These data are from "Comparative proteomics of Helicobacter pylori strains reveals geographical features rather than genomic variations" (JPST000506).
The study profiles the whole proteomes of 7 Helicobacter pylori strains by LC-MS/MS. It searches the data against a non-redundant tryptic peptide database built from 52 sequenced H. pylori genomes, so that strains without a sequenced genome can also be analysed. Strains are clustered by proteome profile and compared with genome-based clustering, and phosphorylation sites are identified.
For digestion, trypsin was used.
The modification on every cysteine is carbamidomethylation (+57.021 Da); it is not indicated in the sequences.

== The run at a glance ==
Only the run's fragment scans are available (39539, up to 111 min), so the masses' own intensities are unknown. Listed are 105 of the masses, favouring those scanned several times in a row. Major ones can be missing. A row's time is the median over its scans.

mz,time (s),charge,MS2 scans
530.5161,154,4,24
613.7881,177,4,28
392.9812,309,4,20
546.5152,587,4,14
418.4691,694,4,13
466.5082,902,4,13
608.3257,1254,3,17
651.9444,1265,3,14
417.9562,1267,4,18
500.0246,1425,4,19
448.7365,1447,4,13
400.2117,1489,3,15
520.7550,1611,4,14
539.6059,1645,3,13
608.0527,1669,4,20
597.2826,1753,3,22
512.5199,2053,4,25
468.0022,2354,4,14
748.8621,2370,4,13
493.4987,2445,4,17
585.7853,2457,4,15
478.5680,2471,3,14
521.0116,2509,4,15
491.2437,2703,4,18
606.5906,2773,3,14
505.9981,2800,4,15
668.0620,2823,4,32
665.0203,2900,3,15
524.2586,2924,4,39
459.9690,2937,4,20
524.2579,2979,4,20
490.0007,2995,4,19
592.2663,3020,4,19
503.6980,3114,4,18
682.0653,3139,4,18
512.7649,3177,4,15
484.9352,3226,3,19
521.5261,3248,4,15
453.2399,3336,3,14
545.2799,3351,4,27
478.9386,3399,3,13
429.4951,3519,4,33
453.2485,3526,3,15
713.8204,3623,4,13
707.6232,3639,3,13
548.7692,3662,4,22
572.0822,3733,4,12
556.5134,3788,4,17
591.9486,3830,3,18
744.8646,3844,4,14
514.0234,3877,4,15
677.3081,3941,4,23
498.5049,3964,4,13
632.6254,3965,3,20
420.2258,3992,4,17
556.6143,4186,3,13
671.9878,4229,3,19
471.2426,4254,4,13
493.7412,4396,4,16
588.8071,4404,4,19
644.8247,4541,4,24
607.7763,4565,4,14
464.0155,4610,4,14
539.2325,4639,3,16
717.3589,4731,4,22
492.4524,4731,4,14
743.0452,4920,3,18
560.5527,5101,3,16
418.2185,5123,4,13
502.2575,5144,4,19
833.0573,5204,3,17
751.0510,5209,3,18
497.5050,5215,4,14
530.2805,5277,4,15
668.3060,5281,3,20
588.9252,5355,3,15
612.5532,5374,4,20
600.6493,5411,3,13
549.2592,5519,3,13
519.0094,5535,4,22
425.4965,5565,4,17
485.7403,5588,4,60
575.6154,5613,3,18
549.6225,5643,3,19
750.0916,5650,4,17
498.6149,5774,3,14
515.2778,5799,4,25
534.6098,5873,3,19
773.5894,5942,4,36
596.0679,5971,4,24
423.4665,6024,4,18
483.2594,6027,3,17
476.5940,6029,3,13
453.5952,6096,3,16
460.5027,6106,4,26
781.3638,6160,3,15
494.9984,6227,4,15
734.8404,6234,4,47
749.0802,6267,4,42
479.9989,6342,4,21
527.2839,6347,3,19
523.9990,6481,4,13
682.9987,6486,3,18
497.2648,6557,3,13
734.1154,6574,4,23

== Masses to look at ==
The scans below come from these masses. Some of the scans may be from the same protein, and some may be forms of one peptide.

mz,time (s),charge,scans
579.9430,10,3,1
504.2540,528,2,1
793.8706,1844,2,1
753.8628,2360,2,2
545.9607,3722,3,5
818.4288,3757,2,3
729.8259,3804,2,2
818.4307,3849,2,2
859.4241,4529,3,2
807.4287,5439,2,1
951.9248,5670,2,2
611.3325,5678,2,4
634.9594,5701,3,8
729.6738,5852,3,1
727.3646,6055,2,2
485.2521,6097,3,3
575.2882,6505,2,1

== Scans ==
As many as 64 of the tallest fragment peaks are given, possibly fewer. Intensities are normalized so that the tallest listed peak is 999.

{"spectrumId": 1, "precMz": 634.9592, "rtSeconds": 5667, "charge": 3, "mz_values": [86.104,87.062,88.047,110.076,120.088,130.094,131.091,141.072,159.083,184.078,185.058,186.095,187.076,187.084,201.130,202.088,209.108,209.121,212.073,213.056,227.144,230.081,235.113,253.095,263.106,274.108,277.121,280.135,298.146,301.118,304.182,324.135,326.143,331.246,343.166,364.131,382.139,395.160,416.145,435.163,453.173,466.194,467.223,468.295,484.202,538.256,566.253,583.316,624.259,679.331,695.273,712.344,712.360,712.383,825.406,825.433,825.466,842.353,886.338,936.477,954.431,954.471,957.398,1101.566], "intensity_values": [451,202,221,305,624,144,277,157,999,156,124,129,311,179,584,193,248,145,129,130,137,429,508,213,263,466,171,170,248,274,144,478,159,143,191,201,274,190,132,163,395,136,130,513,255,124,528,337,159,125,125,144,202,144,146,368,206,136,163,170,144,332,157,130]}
Best match: DANDLSADFELEDHAIK
Confidence: 99%
From: Ribosome maturation factor RimP (rimP, A0ABD7CBM7)
Ions assigned:
331.25 → y3
468.30 → y4
583.32 → y5
712.36 → y6
825.43 → y7
954.47 → y8
1101.57 → y9
187.08 → b2
301.12 → b3
416.15 → b4
936.48 → y8-H2O
679.33 → y12-NH3++
159.08 → a2

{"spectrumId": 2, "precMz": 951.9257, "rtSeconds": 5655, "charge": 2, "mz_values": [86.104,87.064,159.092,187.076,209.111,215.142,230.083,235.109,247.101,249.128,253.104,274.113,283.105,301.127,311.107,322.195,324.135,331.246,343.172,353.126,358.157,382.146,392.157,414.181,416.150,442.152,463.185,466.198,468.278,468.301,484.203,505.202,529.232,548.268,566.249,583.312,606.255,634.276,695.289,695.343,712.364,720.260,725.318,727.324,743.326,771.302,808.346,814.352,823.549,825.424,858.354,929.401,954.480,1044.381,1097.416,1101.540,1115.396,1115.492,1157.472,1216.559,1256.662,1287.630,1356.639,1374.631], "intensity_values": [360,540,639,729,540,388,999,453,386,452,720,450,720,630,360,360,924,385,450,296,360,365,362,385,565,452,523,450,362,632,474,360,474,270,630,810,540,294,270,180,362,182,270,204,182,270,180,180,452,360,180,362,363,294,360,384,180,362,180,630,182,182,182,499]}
Same neutral mass as scan 1, in a different charge state and at about the same time. Recurring here: scan 1's b2, b4, y3, y4, y5, y6, y7 and y8.
Best match: DANDLSADFELEDHAIK
Confidence: 99%
From: Ribosome maturation factor RimP (rimP, A0ABD7CBM7)
Ions assigned:
331.25 → y3
468.30 → y4
583.31 → y5
712.36 → y6
825.42 → y7
954.48 → y8
1101.54 → y9
1216.56 → y10
1287.63 → y11
1374.63 → y12
187.08 → b2
416.15 → b4
529.23 → b5
695.34 → y6-NH3
1356.64 → y12-H2O
283.11 → b3-H2O
324.14 → internal DHA
358.16 → internal LED
463.19 → internal ADFE

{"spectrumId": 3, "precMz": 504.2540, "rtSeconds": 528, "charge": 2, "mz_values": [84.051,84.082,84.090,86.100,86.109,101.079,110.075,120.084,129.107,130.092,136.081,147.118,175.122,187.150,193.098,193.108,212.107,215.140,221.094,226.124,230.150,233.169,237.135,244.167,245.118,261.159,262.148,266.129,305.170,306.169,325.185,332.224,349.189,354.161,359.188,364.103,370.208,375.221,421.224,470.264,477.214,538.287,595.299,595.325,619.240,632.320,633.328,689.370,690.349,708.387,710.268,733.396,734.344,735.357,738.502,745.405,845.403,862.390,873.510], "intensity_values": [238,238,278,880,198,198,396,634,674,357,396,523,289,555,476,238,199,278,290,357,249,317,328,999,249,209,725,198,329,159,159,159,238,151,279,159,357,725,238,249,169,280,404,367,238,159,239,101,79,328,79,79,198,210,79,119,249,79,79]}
Best match: [-17.0265]-QSTIGYLDK
Confidence: 99%
From: phospholipase D (AM496_02630, A0ABD4B6I4)
Ions assigned:
147.12 → y1
262.15 → y2
375.22 → y3
538.29 → y4
595.30 → y5
708.39 → y6
245.12 → y2-NH3
84.08 → Imm-K-NH3

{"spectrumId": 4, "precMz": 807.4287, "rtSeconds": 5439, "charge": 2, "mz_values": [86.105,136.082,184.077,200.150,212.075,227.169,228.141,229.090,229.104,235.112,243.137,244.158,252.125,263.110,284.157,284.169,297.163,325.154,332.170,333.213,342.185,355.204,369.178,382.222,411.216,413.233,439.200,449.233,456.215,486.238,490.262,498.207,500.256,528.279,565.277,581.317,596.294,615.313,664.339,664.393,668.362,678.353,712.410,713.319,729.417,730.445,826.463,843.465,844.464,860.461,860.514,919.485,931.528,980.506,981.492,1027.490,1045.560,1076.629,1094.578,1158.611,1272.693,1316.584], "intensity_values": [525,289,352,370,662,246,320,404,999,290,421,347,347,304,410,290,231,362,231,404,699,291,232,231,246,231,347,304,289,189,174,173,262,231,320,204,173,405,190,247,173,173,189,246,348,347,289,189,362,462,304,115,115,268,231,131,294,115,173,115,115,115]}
Best match: NNININAPVSMISVK
Confidence: 99%
From: a variant or close relative of Outer membrane beta-barrel protein (HGK51_02000, A0ABD7CB85)
Ions assigned:
333.21 → y3
664.39 → y6
382.22 → y7++
860.51 → y8
931.53 → y9
1045.56 → y10
1158.61 → y11
1272.69 → y12
229.09 → b2
342.19 → b3
456.22 → b4
843.47 → y8-NH3
212.08 → b2-NH3
325.15 → b3-NH3
439.20 → b4-NH3
284.16 → internal PVS
528.28 → internal PVSMI
615.31 → internal PVSMIS

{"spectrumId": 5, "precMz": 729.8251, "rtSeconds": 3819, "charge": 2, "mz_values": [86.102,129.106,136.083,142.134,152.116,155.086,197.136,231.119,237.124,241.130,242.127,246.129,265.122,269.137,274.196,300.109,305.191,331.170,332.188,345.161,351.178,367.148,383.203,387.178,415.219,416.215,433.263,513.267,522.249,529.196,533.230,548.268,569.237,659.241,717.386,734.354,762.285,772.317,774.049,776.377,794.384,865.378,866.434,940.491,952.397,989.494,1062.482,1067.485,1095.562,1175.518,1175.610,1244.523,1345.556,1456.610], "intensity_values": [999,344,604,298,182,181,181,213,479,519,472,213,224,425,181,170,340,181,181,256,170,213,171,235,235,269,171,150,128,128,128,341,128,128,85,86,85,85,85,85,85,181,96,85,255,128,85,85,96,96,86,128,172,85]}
Best match: LTYESWMDQTGK
Confidence: 99%
From: Single-stranded DNA-binding protein (ssb, O25841)
Ions assigned:
305.19 → y3
548.27 → y5
865.38 → y7
952.40 → y8
1244.52 → y10
1345.56 → y11
415.22 → y4-H2O
416.22 → y4-NH3
197.14 → b2-H2O

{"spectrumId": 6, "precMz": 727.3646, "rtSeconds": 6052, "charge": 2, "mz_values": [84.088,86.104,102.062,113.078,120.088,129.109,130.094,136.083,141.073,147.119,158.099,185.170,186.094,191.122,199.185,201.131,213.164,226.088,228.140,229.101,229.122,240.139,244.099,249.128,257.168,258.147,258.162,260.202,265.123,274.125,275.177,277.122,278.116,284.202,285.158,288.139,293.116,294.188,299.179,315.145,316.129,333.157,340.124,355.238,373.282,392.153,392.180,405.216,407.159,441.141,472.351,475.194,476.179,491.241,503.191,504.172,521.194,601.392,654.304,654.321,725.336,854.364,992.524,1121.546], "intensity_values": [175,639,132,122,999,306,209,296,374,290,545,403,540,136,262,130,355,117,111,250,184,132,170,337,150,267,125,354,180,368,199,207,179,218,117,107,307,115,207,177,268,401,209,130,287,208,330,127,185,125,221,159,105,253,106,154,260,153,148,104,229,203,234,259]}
Best match: NAFENNYEVLLK
Confidence: 99%
From: phospholipase D (AM496_02630, A0ABD4B6I4)
Ions assigned:
260.20 → y2
373.28 → y3
472.35 → y4
601.39 → y5
992.52 → y8
1121.55 → y9
186.09 → b2
333.16 → b3
315.15 → b3-H2O
316.13 → b3-NH3
158.10 → a2
392.15 → internal NNY
392.18 → internal YEV
407.16 → internal NYE
521.19 → internal ENNY

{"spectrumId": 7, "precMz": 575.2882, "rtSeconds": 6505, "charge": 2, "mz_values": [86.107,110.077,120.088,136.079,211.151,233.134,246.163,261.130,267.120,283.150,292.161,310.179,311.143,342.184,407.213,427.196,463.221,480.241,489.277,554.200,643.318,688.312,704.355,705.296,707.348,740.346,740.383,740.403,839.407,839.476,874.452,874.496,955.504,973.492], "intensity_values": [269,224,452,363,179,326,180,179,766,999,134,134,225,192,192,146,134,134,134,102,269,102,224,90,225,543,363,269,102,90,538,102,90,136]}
Best match: YFVPYFGTR
Confidence: 99%
From: Outer membrane beta-barrel protein (HGK51_02000, A0ABD7CB85)
Ions assigned:
480.24 → y4
643.32 → y5
740.38 → y6
839.41 → y7
311.14 → b2
463.22 → y4-NH3
136.08 → a1
283.15 → a2

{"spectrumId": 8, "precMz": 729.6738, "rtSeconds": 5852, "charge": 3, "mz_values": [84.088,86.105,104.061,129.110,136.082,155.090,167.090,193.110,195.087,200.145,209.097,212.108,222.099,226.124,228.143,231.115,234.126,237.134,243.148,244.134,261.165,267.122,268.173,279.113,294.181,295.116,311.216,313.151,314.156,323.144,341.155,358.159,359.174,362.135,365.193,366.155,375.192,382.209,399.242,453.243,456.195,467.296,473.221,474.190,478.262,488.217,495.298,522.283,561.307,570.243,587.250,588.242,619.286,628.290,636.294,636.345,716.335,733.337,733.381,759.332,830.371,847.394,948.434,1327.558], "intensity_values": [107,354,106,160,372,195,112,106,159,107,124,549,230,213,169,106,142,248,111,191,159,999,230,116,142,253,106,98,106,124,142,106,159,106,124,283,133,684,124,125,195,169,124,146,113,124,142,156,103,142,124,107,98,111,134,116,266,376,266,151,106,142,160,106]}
Best match: MYAPGINITYDTNPNFNNK
Confidence: 99%
From: Outer membrane beta-barrel protein HofD (BB451_07870, A0AB73RW69)
Ions assigned:
261.17 → y2
375.19 → y3
522.28 → y4
636.29 → y5
733.38 → y6
847.39 → y7
948.43 → y8
1327.56 → y11
295.12 → b2
366.16 → b3
243.15 → y2-H2O
244.13 → y2-NH3
358.16 → y3-NH3
619.29 → y5-NH3
716.34 → y6-NH3
830.37 → y7-NH3
267.12 → a2
313.15 → internal TNP
359.17 → internal PNF
382.21 → internal PGIN
473.22 → internal NPNF
495.30 → internal PGINI
587.25 → internal PNFNN

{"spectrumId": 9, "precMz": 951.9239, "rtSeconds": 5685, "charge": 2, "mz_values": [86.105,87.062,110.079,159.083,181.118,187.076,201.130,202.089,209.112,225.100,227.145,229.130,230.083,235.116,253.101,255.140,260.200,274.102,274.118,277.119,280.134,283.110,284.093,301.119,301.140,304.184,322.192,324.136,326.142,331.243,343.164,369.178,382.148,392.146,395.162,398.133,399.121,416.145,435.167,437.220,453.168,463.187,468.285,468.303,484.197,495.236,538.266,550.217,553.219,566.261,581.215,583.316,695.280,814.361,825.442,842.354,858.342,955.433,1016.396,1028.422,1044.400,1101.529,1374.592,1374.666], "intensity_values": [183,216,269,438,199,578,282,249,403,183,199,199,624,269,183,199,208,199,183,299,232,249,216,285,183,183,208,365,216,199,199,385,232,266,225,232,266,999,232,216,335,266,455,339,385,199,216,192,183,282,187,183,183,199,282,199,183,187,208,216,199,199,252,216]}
The same precursor as scan 2. The peaks in common include that scan's b2, b4, y3, y5, y7 and y9.
Best match: DANDLSADFELEDHAIK
Confidence: 99%
From: Ribosome maturation factor RimP (rimP, A0ABD7CBM7)
Ions assigned:
260.20 → y2
331.24 → y3
468.29 → y4
583.32 → y5
825.44 → y7
1101.53 → y9
1374.67 → y12
187.08 → b2
301.12 → b3
416.15 → b4
283.11 → b3-H2O
284.09 → b3-NH3
398.13 → b4-H2O
399.12 → b4-NH3
159.08 → a2
274.10 → internal SAD
322.19 → internal HAI
324.14 → internal DHA
343.16 → internal NDL
392.15 → internal DFE
437.22 → internal DHAI
463.19 → internal ADFE

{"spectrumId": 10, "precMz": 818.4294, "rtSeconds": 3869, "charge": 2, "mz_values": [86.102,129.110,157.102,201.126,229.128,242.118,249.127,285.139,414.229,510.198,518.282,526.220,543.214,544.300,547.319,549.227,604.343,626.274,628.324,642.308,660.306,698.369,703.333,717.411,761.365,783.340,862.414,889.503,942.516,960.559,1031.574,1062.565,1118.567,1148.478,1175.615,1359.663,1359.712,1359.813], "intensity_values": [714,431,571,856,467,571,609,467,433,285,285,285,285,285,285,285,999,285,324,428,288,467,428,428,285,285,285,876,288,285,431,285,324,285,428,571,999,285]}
Best match: YLPSGSAAATIGLATSR
Confidence: 99%
From: Single-stranded DNA-binding protein (ssb, O25841)
Ions assigned:
547.32 → y5
604.34 → y6
717.41 → y7
889.50 → y9
960.56 → y10
1031.57 → y11
1118.57 → y12
1175.62 → y13
1359.71 → y15
942.52 → y10-H2O
129.11 → Imm-R

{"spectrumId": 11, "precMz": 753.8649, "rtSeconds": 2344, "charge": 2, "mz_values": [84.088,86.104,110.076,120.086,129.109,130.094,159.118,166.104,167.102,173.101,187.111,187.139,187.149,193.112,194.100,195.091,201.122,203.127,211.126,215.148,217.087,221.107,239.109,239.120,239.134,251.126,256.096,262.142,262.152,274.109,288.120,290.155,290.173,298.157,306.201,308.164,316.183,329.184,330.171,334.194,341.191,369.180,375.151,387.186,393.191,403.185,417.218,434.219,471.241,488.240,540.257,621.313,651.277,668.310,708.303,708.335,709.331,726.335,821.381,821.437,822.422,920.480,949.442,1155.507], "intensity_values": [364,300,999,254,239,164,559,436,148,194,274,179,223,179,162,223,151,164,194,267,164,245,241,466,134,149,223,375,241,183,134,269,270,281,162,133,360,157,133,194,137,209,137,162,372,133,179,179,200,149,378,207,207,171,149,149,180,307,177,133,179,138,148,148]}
Best match: HTITADSLQFMDK
Confidence: 99%
From: Single-stranded DNA-binding protein (ssb, O25841)
Ions assigned:
262.14 → y2
393.19 → y3
540.26 → y4
668.31 → y5
1155.51 → y10
239.11 → b2
726.34 → b7
651.28 → y5-NH3
221.11 → b2-H2O
334.19 → b3-H2O
621.31 → b6-H2O
708.34 → b7-H2O
821.44 → b8-H2O
949.44 → b9-H2O
211.13 → a2
256.10 → internal ADS-H2O
274.11 → internal ADS
288.12 → internal TAD
316.18 → internal TIT
329.18 → internal SLQ
375.15 → internal TADS
387.19 → internal ADSL

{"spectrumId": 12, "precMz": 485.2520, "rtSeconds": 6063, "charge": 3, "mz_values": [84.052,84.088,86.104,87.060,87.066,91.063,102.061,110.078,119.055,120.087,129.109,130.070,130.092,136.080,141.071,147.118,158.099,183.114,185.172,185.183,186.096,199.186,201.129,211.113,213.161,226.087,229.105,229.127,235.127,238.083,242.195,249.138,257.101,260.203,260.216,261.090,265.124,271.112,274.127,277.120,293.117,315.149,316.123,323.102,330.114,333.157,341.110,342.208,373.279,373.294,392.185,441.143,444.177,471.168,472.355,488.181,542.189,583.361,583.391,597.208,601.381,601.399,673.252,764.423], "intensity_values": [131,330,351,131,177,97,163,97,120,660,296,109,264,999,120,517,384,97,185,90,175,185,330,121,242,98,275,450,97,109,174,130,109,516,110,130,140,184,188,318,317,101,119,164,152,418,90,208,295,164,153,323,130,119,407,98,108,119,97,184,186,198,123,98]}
The same neutral mass as scan 6, at another charge and at about the same time. Recurring here: scan 6's b2, b3, y2, y3, y4 and y5.
Best match: NAFENNYEVLLK
Confidence: 99%
From: phospholipase D (AM496_02630, A0ABD4B6I4)
Ions assigned:
147.12 → y1
260.20 → y2
373.28 → y3
472.36 → y4
601.40 → y5
186.10 → b2
333.16 → b3
130.09 → y1-NH3
583.39 → y5-H2O
315.15 → b3-H2O
316.12 → b3-NH3
444.18 → b4-H2O
673.25 → b6-NH3
158.10 → a2
342.21 → internal EVL
392.19 → internal YEV
136.08 → Imm-Y

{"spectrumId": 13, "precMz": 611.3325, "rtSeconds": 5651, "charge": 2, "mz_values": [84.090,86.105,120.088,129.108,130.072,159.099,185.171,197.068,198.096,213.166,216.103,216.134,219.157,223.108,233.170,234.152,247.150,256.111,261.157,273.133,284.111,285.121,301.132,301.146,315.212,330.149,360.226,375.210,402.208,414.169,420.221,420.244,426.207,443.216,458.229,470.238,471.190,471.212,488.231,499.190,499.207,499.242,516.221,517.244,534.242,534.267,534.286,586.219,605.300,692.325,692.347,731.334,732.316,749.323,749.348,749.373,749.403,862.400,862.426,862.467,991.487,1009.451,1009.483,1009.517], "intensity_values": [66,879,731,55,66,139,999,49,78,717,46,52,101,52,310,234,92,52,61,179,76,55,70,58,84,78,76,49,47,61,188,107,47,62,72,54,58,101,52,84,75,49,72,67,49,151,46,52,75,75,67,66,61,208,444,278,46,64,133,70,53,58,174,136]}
Best match: IVFLGSANWSK
Confidence: 99%
From: phospholipase D (AM496_02630, A0ABD4B6I4)
Ions assigned:
234.15 → y2
420.22 → y3
534.27 → y4
605.30 → y5
692.35 → y6
749.35 → y7
862.43 → y8
1009.52 → y9
213.17 → b2
360.23 → b3
216.13 → y2-H2O
402.21 → y3-H2O
517.24 → y4-NH3
731.33 → y7-H2O
732.32 → y7-NH3
991.49 → y9-H2O
185.17 → a2

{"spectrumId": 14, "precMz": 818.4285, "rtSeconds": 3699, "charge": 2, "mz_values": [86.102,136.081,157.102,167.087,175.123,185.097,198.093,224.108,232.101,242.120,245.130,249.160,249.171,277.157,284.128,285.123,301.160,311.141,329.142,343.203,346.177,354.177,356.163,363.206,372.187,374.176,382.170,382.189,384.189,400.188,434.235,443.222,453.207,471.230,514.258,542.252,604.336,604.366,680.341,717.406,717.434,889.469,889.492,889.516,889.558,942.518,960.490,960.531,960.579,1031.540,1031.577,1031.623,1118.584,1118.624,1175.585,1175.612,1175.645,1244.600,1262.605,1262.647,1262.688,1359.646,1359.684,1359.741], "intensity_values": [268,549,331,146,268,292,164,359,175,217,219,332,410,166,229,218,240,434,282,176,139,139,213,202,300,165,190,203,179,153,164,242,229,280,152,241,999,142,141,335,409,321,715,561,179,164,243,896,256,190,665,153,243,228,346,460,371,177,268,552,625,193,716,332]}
The same precursor as scan 10, but 3 min earlier. Shared peaks include that scan's y6, y9, y11 and y15.
Best match: YLPSGSAAATIGLATSR
Confidence: 99%
From: Single-stranded DNA-binding protein (ssb, O25841)
Ions assigned:
175.12 → y1
363.21 → y3
434.24 → y4
604.34 → y6
717.43 → y7
889.52 → y9
960.53 → y10
1031.58 → y11
1118.62 → y12
1175.65 → y13
1262.69 → y14
1359.74 → y15
680.34 → y15++
277.16 → b2
245.13 → y2-NH3
346.18 → y3-NH3
942.52 → y10-H2O
443.22 → b4-H2O
136.08 → a1
249.16 → a2
329.14 → internal PSGS
343.20 → internal ATIG
400.19 → internal PSGSA
471.23 → internal PSGSAA

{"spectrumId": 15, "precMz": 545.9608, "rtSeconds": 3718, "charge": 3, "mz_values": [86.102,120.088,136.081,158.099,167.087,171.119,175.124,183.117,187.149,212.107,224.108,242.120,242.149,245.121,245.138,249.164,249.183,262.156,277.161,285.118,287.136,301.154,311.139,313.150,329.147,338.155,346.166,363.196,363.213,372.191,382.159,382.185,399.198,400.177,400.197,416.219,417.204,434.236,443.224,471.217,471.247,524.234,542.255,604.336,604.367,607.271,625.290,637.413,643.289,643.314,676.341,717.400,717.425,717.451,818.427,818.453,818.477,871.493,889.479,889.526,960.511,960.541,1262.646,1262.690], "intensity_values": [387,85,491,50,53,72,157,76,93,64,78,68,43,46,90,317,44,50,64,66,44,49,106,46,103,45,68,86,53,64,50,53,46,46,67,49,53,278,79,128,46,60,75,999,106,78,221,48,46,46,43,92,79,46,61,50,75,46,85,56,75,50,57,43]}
Same neutral mass as scan 10, at another charge, but 3 min earlier. Shared peaks include that scan's y6, y7 and y10.
Best match: YLPSGSAAATIGLATSR
Confidence: 99%
From: Single-stranded DNA-binding protein (ssb, O25841)
Ions assigned:
175.12 → y1
262.16 → y2
363.20 → y3
434.24 → y4
604.34 → y6
717.43 → y7
818.48 → y8
889.53 → y9
960.54 → y10
1262.69 → y14
277.16 → b2
676.34 → b7
818.43 → b9
158.10 → y1-NH3
245.12 → y2-NH3
346.17 → y3-NH3
416.22 → y4-H2O
417.20 → y4-NH3
871.49 → y9-H2O
443.22 → b4-H2O
136.08 → a1
249.16 → a2
818.45 → prec++
171.12 → internal IG
224.11 → internal PSG-H2O
242.12 → internal PSG
242.15 → internal GLA
287.14 → internal GSAA
301.15 → internal SAAA
329.15 → internal PSGS

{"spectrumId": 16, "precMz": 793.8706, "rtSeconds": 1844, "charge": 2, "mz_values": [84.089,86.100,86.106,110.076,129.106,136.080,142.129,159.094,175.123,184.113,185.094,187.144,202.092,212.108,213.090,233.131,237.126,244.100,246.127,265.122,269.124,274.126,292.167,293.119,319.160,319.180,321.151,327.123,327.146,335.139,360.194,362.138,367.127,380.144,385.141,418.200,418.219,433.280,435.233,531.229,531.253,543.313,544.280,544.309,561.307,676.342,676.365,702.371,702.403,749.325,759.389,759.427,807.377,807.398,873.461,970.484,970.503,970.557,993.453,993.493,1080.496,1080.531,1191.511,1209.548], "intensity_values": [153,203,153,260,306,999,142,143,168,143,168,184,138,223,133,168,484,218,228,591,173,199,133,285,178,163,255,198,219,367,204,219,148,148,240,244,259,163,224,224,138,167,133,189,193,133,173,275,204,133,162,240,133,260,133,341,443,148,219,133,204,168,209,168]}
Best match: LTYESWMDQTGKK
Confidence: 99%
From: Single-stranded DNA-binding protein (ssb, O25841)
Ions assigned:
433.28 → y4
676.37 → y6
807.40 → y7
993.49 → y8
1080.53 → y9
1209.55 → y10
129.11 → y1-H2O
543.31 → y5-H2O
544.31 → y5-NH3
1191.51 → y10-H2O
360.19 → b3-H2O
86.10 → a1
187.14 → a2
159.09 → Imm-W

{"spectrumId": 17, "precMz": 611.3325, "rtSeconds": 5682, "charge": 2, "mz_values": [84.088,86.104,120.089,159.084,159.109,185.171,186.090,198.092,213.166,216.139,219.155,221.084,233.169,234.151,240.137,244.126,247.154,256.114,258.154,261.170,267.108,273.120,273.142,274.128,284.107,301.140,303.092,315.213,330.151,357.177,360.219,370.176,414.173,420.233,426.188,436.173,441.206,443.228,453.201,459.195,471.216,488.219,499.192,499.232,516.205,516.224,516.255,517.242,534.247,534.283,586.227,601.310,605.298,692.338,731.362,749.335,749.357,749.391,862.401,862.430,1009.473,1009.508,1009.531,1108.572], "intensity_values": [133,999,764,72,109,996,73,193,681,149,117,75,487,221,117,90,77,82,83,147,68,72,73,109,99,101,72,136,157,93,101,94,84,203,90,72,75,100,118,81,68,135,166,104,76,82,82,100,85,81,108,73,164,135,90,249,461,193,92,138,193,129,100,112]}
The same precursor as scan 13. Recurring here: scan 13's b2, b3, y2, y5, y6, y7, y8 and y9.
Best match: IVFLGSANWSK
Confidence: 99%
From: phospholipase D (AM496_02630, A0ABD4B6I4)
Ions assigned:
234.15 → y2
420.23 → y3
534.28 → y4
605.30 → y5
692.34 → y6
749.36 → y7
862.43 → y8
1009.51 → y9
1108.57 → y10
213.17 → b2
360.22 → b3
216.14 → y2-H2O
516.26 → y4-H2O
517.24 → y4-NH3
731.36 → y7-H2O
185.17 → a2
273.12 → internal SAN
459.20 → internal SANW

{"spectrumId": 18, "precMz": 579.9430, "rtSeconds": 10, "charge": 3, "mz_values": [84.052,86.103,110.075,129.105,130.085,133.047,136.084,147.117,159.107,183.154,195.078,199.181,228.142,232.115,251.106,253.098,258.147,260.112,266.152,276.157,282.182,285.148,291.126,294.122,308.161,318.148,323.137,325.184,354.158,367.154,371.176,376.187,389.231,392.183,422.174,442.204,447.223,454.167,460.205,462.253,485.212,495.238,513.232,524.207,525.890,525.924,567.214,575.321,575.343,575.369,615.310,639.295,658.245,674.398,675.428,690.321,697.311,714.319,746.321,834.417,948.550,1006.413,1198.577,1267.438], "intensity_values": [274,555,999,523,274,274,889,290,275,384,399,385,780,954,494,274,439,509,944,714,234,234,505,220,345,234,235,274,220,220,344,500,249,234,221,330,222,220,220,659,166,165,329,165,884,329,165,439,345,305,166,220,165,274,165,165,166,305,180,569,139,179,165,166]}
Best match: VQIIYDYESNHNN[+0.9840]K
Confidence: 50%
Competing matches: VQIIYDYESNHN[+0.9840]NK (35%)
Too few site-determining ions to place the modification firmly.
From: phospholipase D (AM496_02630, A0ABD4B6I4)
Ions assigned, taking the likeliest candidate:
147.12 → y1
376.19 → y3
513.23 → y4
714.32 → y6
422.17 → y7++
1006.41 → y8
228.14 → b2
129.11 → y1-H2O
130.09 → y1-NH3
495.24 → y4-H2O
697.31 → y6-NH3
1267.44 → y10-NH3
690.32 → y11-H2O++

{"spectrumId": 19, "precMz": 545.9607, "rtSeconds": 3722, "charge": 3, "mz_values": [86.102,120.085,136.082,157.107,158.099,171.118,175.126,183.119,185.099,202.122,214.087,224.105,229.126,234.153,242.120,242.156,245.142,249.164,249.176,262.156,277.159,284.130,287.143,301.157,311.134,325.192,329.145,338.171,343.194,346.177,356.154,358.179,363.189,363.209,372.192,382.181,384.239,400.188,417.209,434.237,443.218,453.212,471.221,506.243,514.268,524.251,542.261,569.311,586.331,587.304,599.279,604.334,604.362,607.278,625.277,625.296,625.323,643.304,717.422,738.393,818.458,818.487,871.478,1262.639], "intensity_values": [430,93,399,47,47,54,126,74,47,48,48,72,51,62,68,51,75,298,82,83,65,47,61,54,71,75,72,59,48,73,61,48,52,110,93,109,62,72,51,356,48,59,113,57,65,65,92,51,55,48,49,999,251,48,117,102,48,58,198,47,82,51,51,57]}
Same precursor as scan 15 and at about the same time. The peaks in common include scan 15's b2, y1, y2, y3, y4, y6, y7 and y8.
Best match: YLPSGSAAATIGLATSR
Confidence: 99%
From: Single-stranded DNA-binding protein (ssb, O25841)
Ions assigned:
175.13 → y1
262.16 → y2
363.19 → y3
434.24 → y4
604.33 → y6
717.42 → y7
818.49 → y8
1262.64 → y14
277.16 → b2
157.11 → y1-H2O
346.18 → y3-NH3
417.21 → y4-NH3
586.33 → y6-H2O
871.48 → y9-H2O
443.22 → b4-H2O
587.30 → b6-H2O
249.16 → a2
301.16 → internal SAAA
329.15 → internal PSGS
343.19 → internal ATIG
400.19 → internal PSGSA
471.22 → internal PSGSAA

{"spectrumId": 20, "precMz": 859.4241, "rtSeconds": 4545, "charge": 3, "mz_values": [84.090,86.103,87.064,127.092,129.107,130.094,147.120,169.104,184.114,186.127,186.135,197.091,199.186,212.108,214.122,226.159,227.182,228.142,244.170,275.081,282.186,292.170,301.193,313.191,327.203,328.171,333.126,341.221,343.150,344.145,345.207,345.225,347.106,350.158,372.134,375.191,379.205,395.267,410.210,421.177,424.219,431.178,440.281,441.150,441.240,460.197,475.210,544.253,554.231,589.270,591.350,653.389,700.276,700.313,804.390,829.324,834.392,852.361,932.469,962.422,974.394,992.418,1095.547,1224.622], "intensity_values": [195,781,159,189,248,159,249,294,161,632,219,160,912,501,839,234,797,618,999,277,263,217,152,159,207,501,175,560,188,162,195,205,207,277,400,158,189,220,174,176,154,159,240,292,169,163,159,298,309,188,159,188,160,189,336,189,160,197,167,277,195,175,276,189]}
Best match: unknown

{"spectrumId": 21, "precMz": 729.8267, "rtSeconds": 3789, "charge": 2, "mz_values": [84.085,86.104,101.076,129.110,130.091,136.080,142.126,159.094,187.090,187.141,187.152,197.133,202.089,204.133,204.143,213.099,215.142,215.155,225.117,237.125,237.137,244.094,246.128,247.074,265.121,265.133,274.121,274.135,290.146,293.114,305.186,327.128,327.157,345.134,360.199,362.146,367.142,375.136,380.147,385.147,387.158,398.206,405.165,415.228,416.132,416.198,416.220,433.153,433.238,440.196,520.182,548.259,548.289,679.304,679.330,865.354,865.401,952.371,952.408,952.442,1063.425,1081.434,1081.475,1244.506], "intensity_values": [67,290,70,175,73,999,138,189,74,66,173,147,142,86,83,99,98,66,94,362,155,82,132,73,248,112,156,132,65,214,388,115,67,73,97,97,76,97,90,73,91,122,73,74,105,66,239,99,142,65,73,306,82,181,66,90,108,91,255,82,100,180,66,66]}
Same precursor as scan 5. The peaks in common include that scan's y3, y5, y8 and y10.
Best match: LTYESWMDQTGK
Confidence: 99%
From: Single-stranded DNA-binding protein (ssb, O25841)
Ions assigned:
204.13 → y2
305.19 → y3
433.24 → y4
548.26 → y5
679.30 → y6
865.40 → y7
952.41 → y8
1081.48 → y9
1244.51 → y10
215.14 → b2
130.09 → y1-NH3
415.23 → y4-H2O
416.22 → y4-NH3
1063.43 → y9-H2O
197.13 → b2-H2O
360.20 → b3-H2O
187.14 → a2
327.13 → internal DQT-H2O
345.13 → internal DQT
375.14 → internal MDQ
380.15 → internal YES
433.15 → internal WMD
520.18 → internal SWMD
159.09 → Imm-W

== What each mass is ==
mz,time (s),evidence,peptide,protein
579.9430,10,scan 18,VQIIYDYESNHNN[+0.9840]K (site uncertain),phospholipase D (A0ABD4B6I4)
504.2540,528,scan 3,[-17.0265]-QSTIGYLDK,phospholipase D (A0ABD4B6I4)
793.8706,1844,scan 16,LTYESWMDQTGKK,ssb
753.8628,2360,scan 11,HTITADSLQFMDK,ssb
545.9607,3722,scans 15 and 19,YLPSGSAAATIGLATSR,ssb
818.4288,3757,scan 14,YLPSGSAAATIGLATSR,ssb
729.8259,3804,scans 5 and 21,LTYESWMDQTGK,ssb
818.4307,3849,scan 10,YLPSGSAAATIGLATSR,ssb
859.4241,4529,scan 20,not assigned,-
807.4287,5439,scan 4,NNININAPVSMISVK,a variant or close relative of Outer membrane beta-barrel protein (A0ABD7CB85)
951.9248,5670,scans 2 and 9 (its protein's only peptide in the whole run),DANDLSADFELEDHAIK,rimP (rests on one peptide)
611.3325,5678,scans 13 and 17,IVFLGSANWSK,phospholipase D (A0ABD4B6I4)
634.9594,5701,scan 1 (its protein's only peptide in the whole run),DANDLSADFELEDHAIK,rimP (rests on one peptide)
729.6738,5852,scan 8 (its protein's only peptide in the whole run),MYAPGINITYDTNPNFNNK,Outer membrane beta-barrel protein HofD (A0AB73RW69) (rests on one peptide)
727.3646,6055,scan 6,NAFENNYEVLLK,phospholipase D (A0ABD4B6I4)
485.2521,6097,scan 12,NAFENNYEVLLK,phospholipase D (A0ABD4B6I4)
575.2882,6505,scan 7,YFVPYFGTR,Outer membrane beta-barrel protein (A0ABD7CB85)

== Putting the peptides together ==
- Scans 3, 6, 12, 13, 17 and 18: 4 peptides of phospholipase D (AM496_02630, A0ABD4B6I4). These scans cover residues 78-100 and 134-156 of its 180 residues.
- Scans 4 and 7: 2 peptides of Outer membrane beta-barrel protein (HGK51_02000, A0ABD7CB85) or of its close relatives.
- Scans 5, 10, 11, 14, 15, 16, 19 and 21: 4 peptides of Single-stranded DNA-binding protein (ssb, O25841). These scans cover residues 19-35, 79-91 and 95-107 of its 179 residues.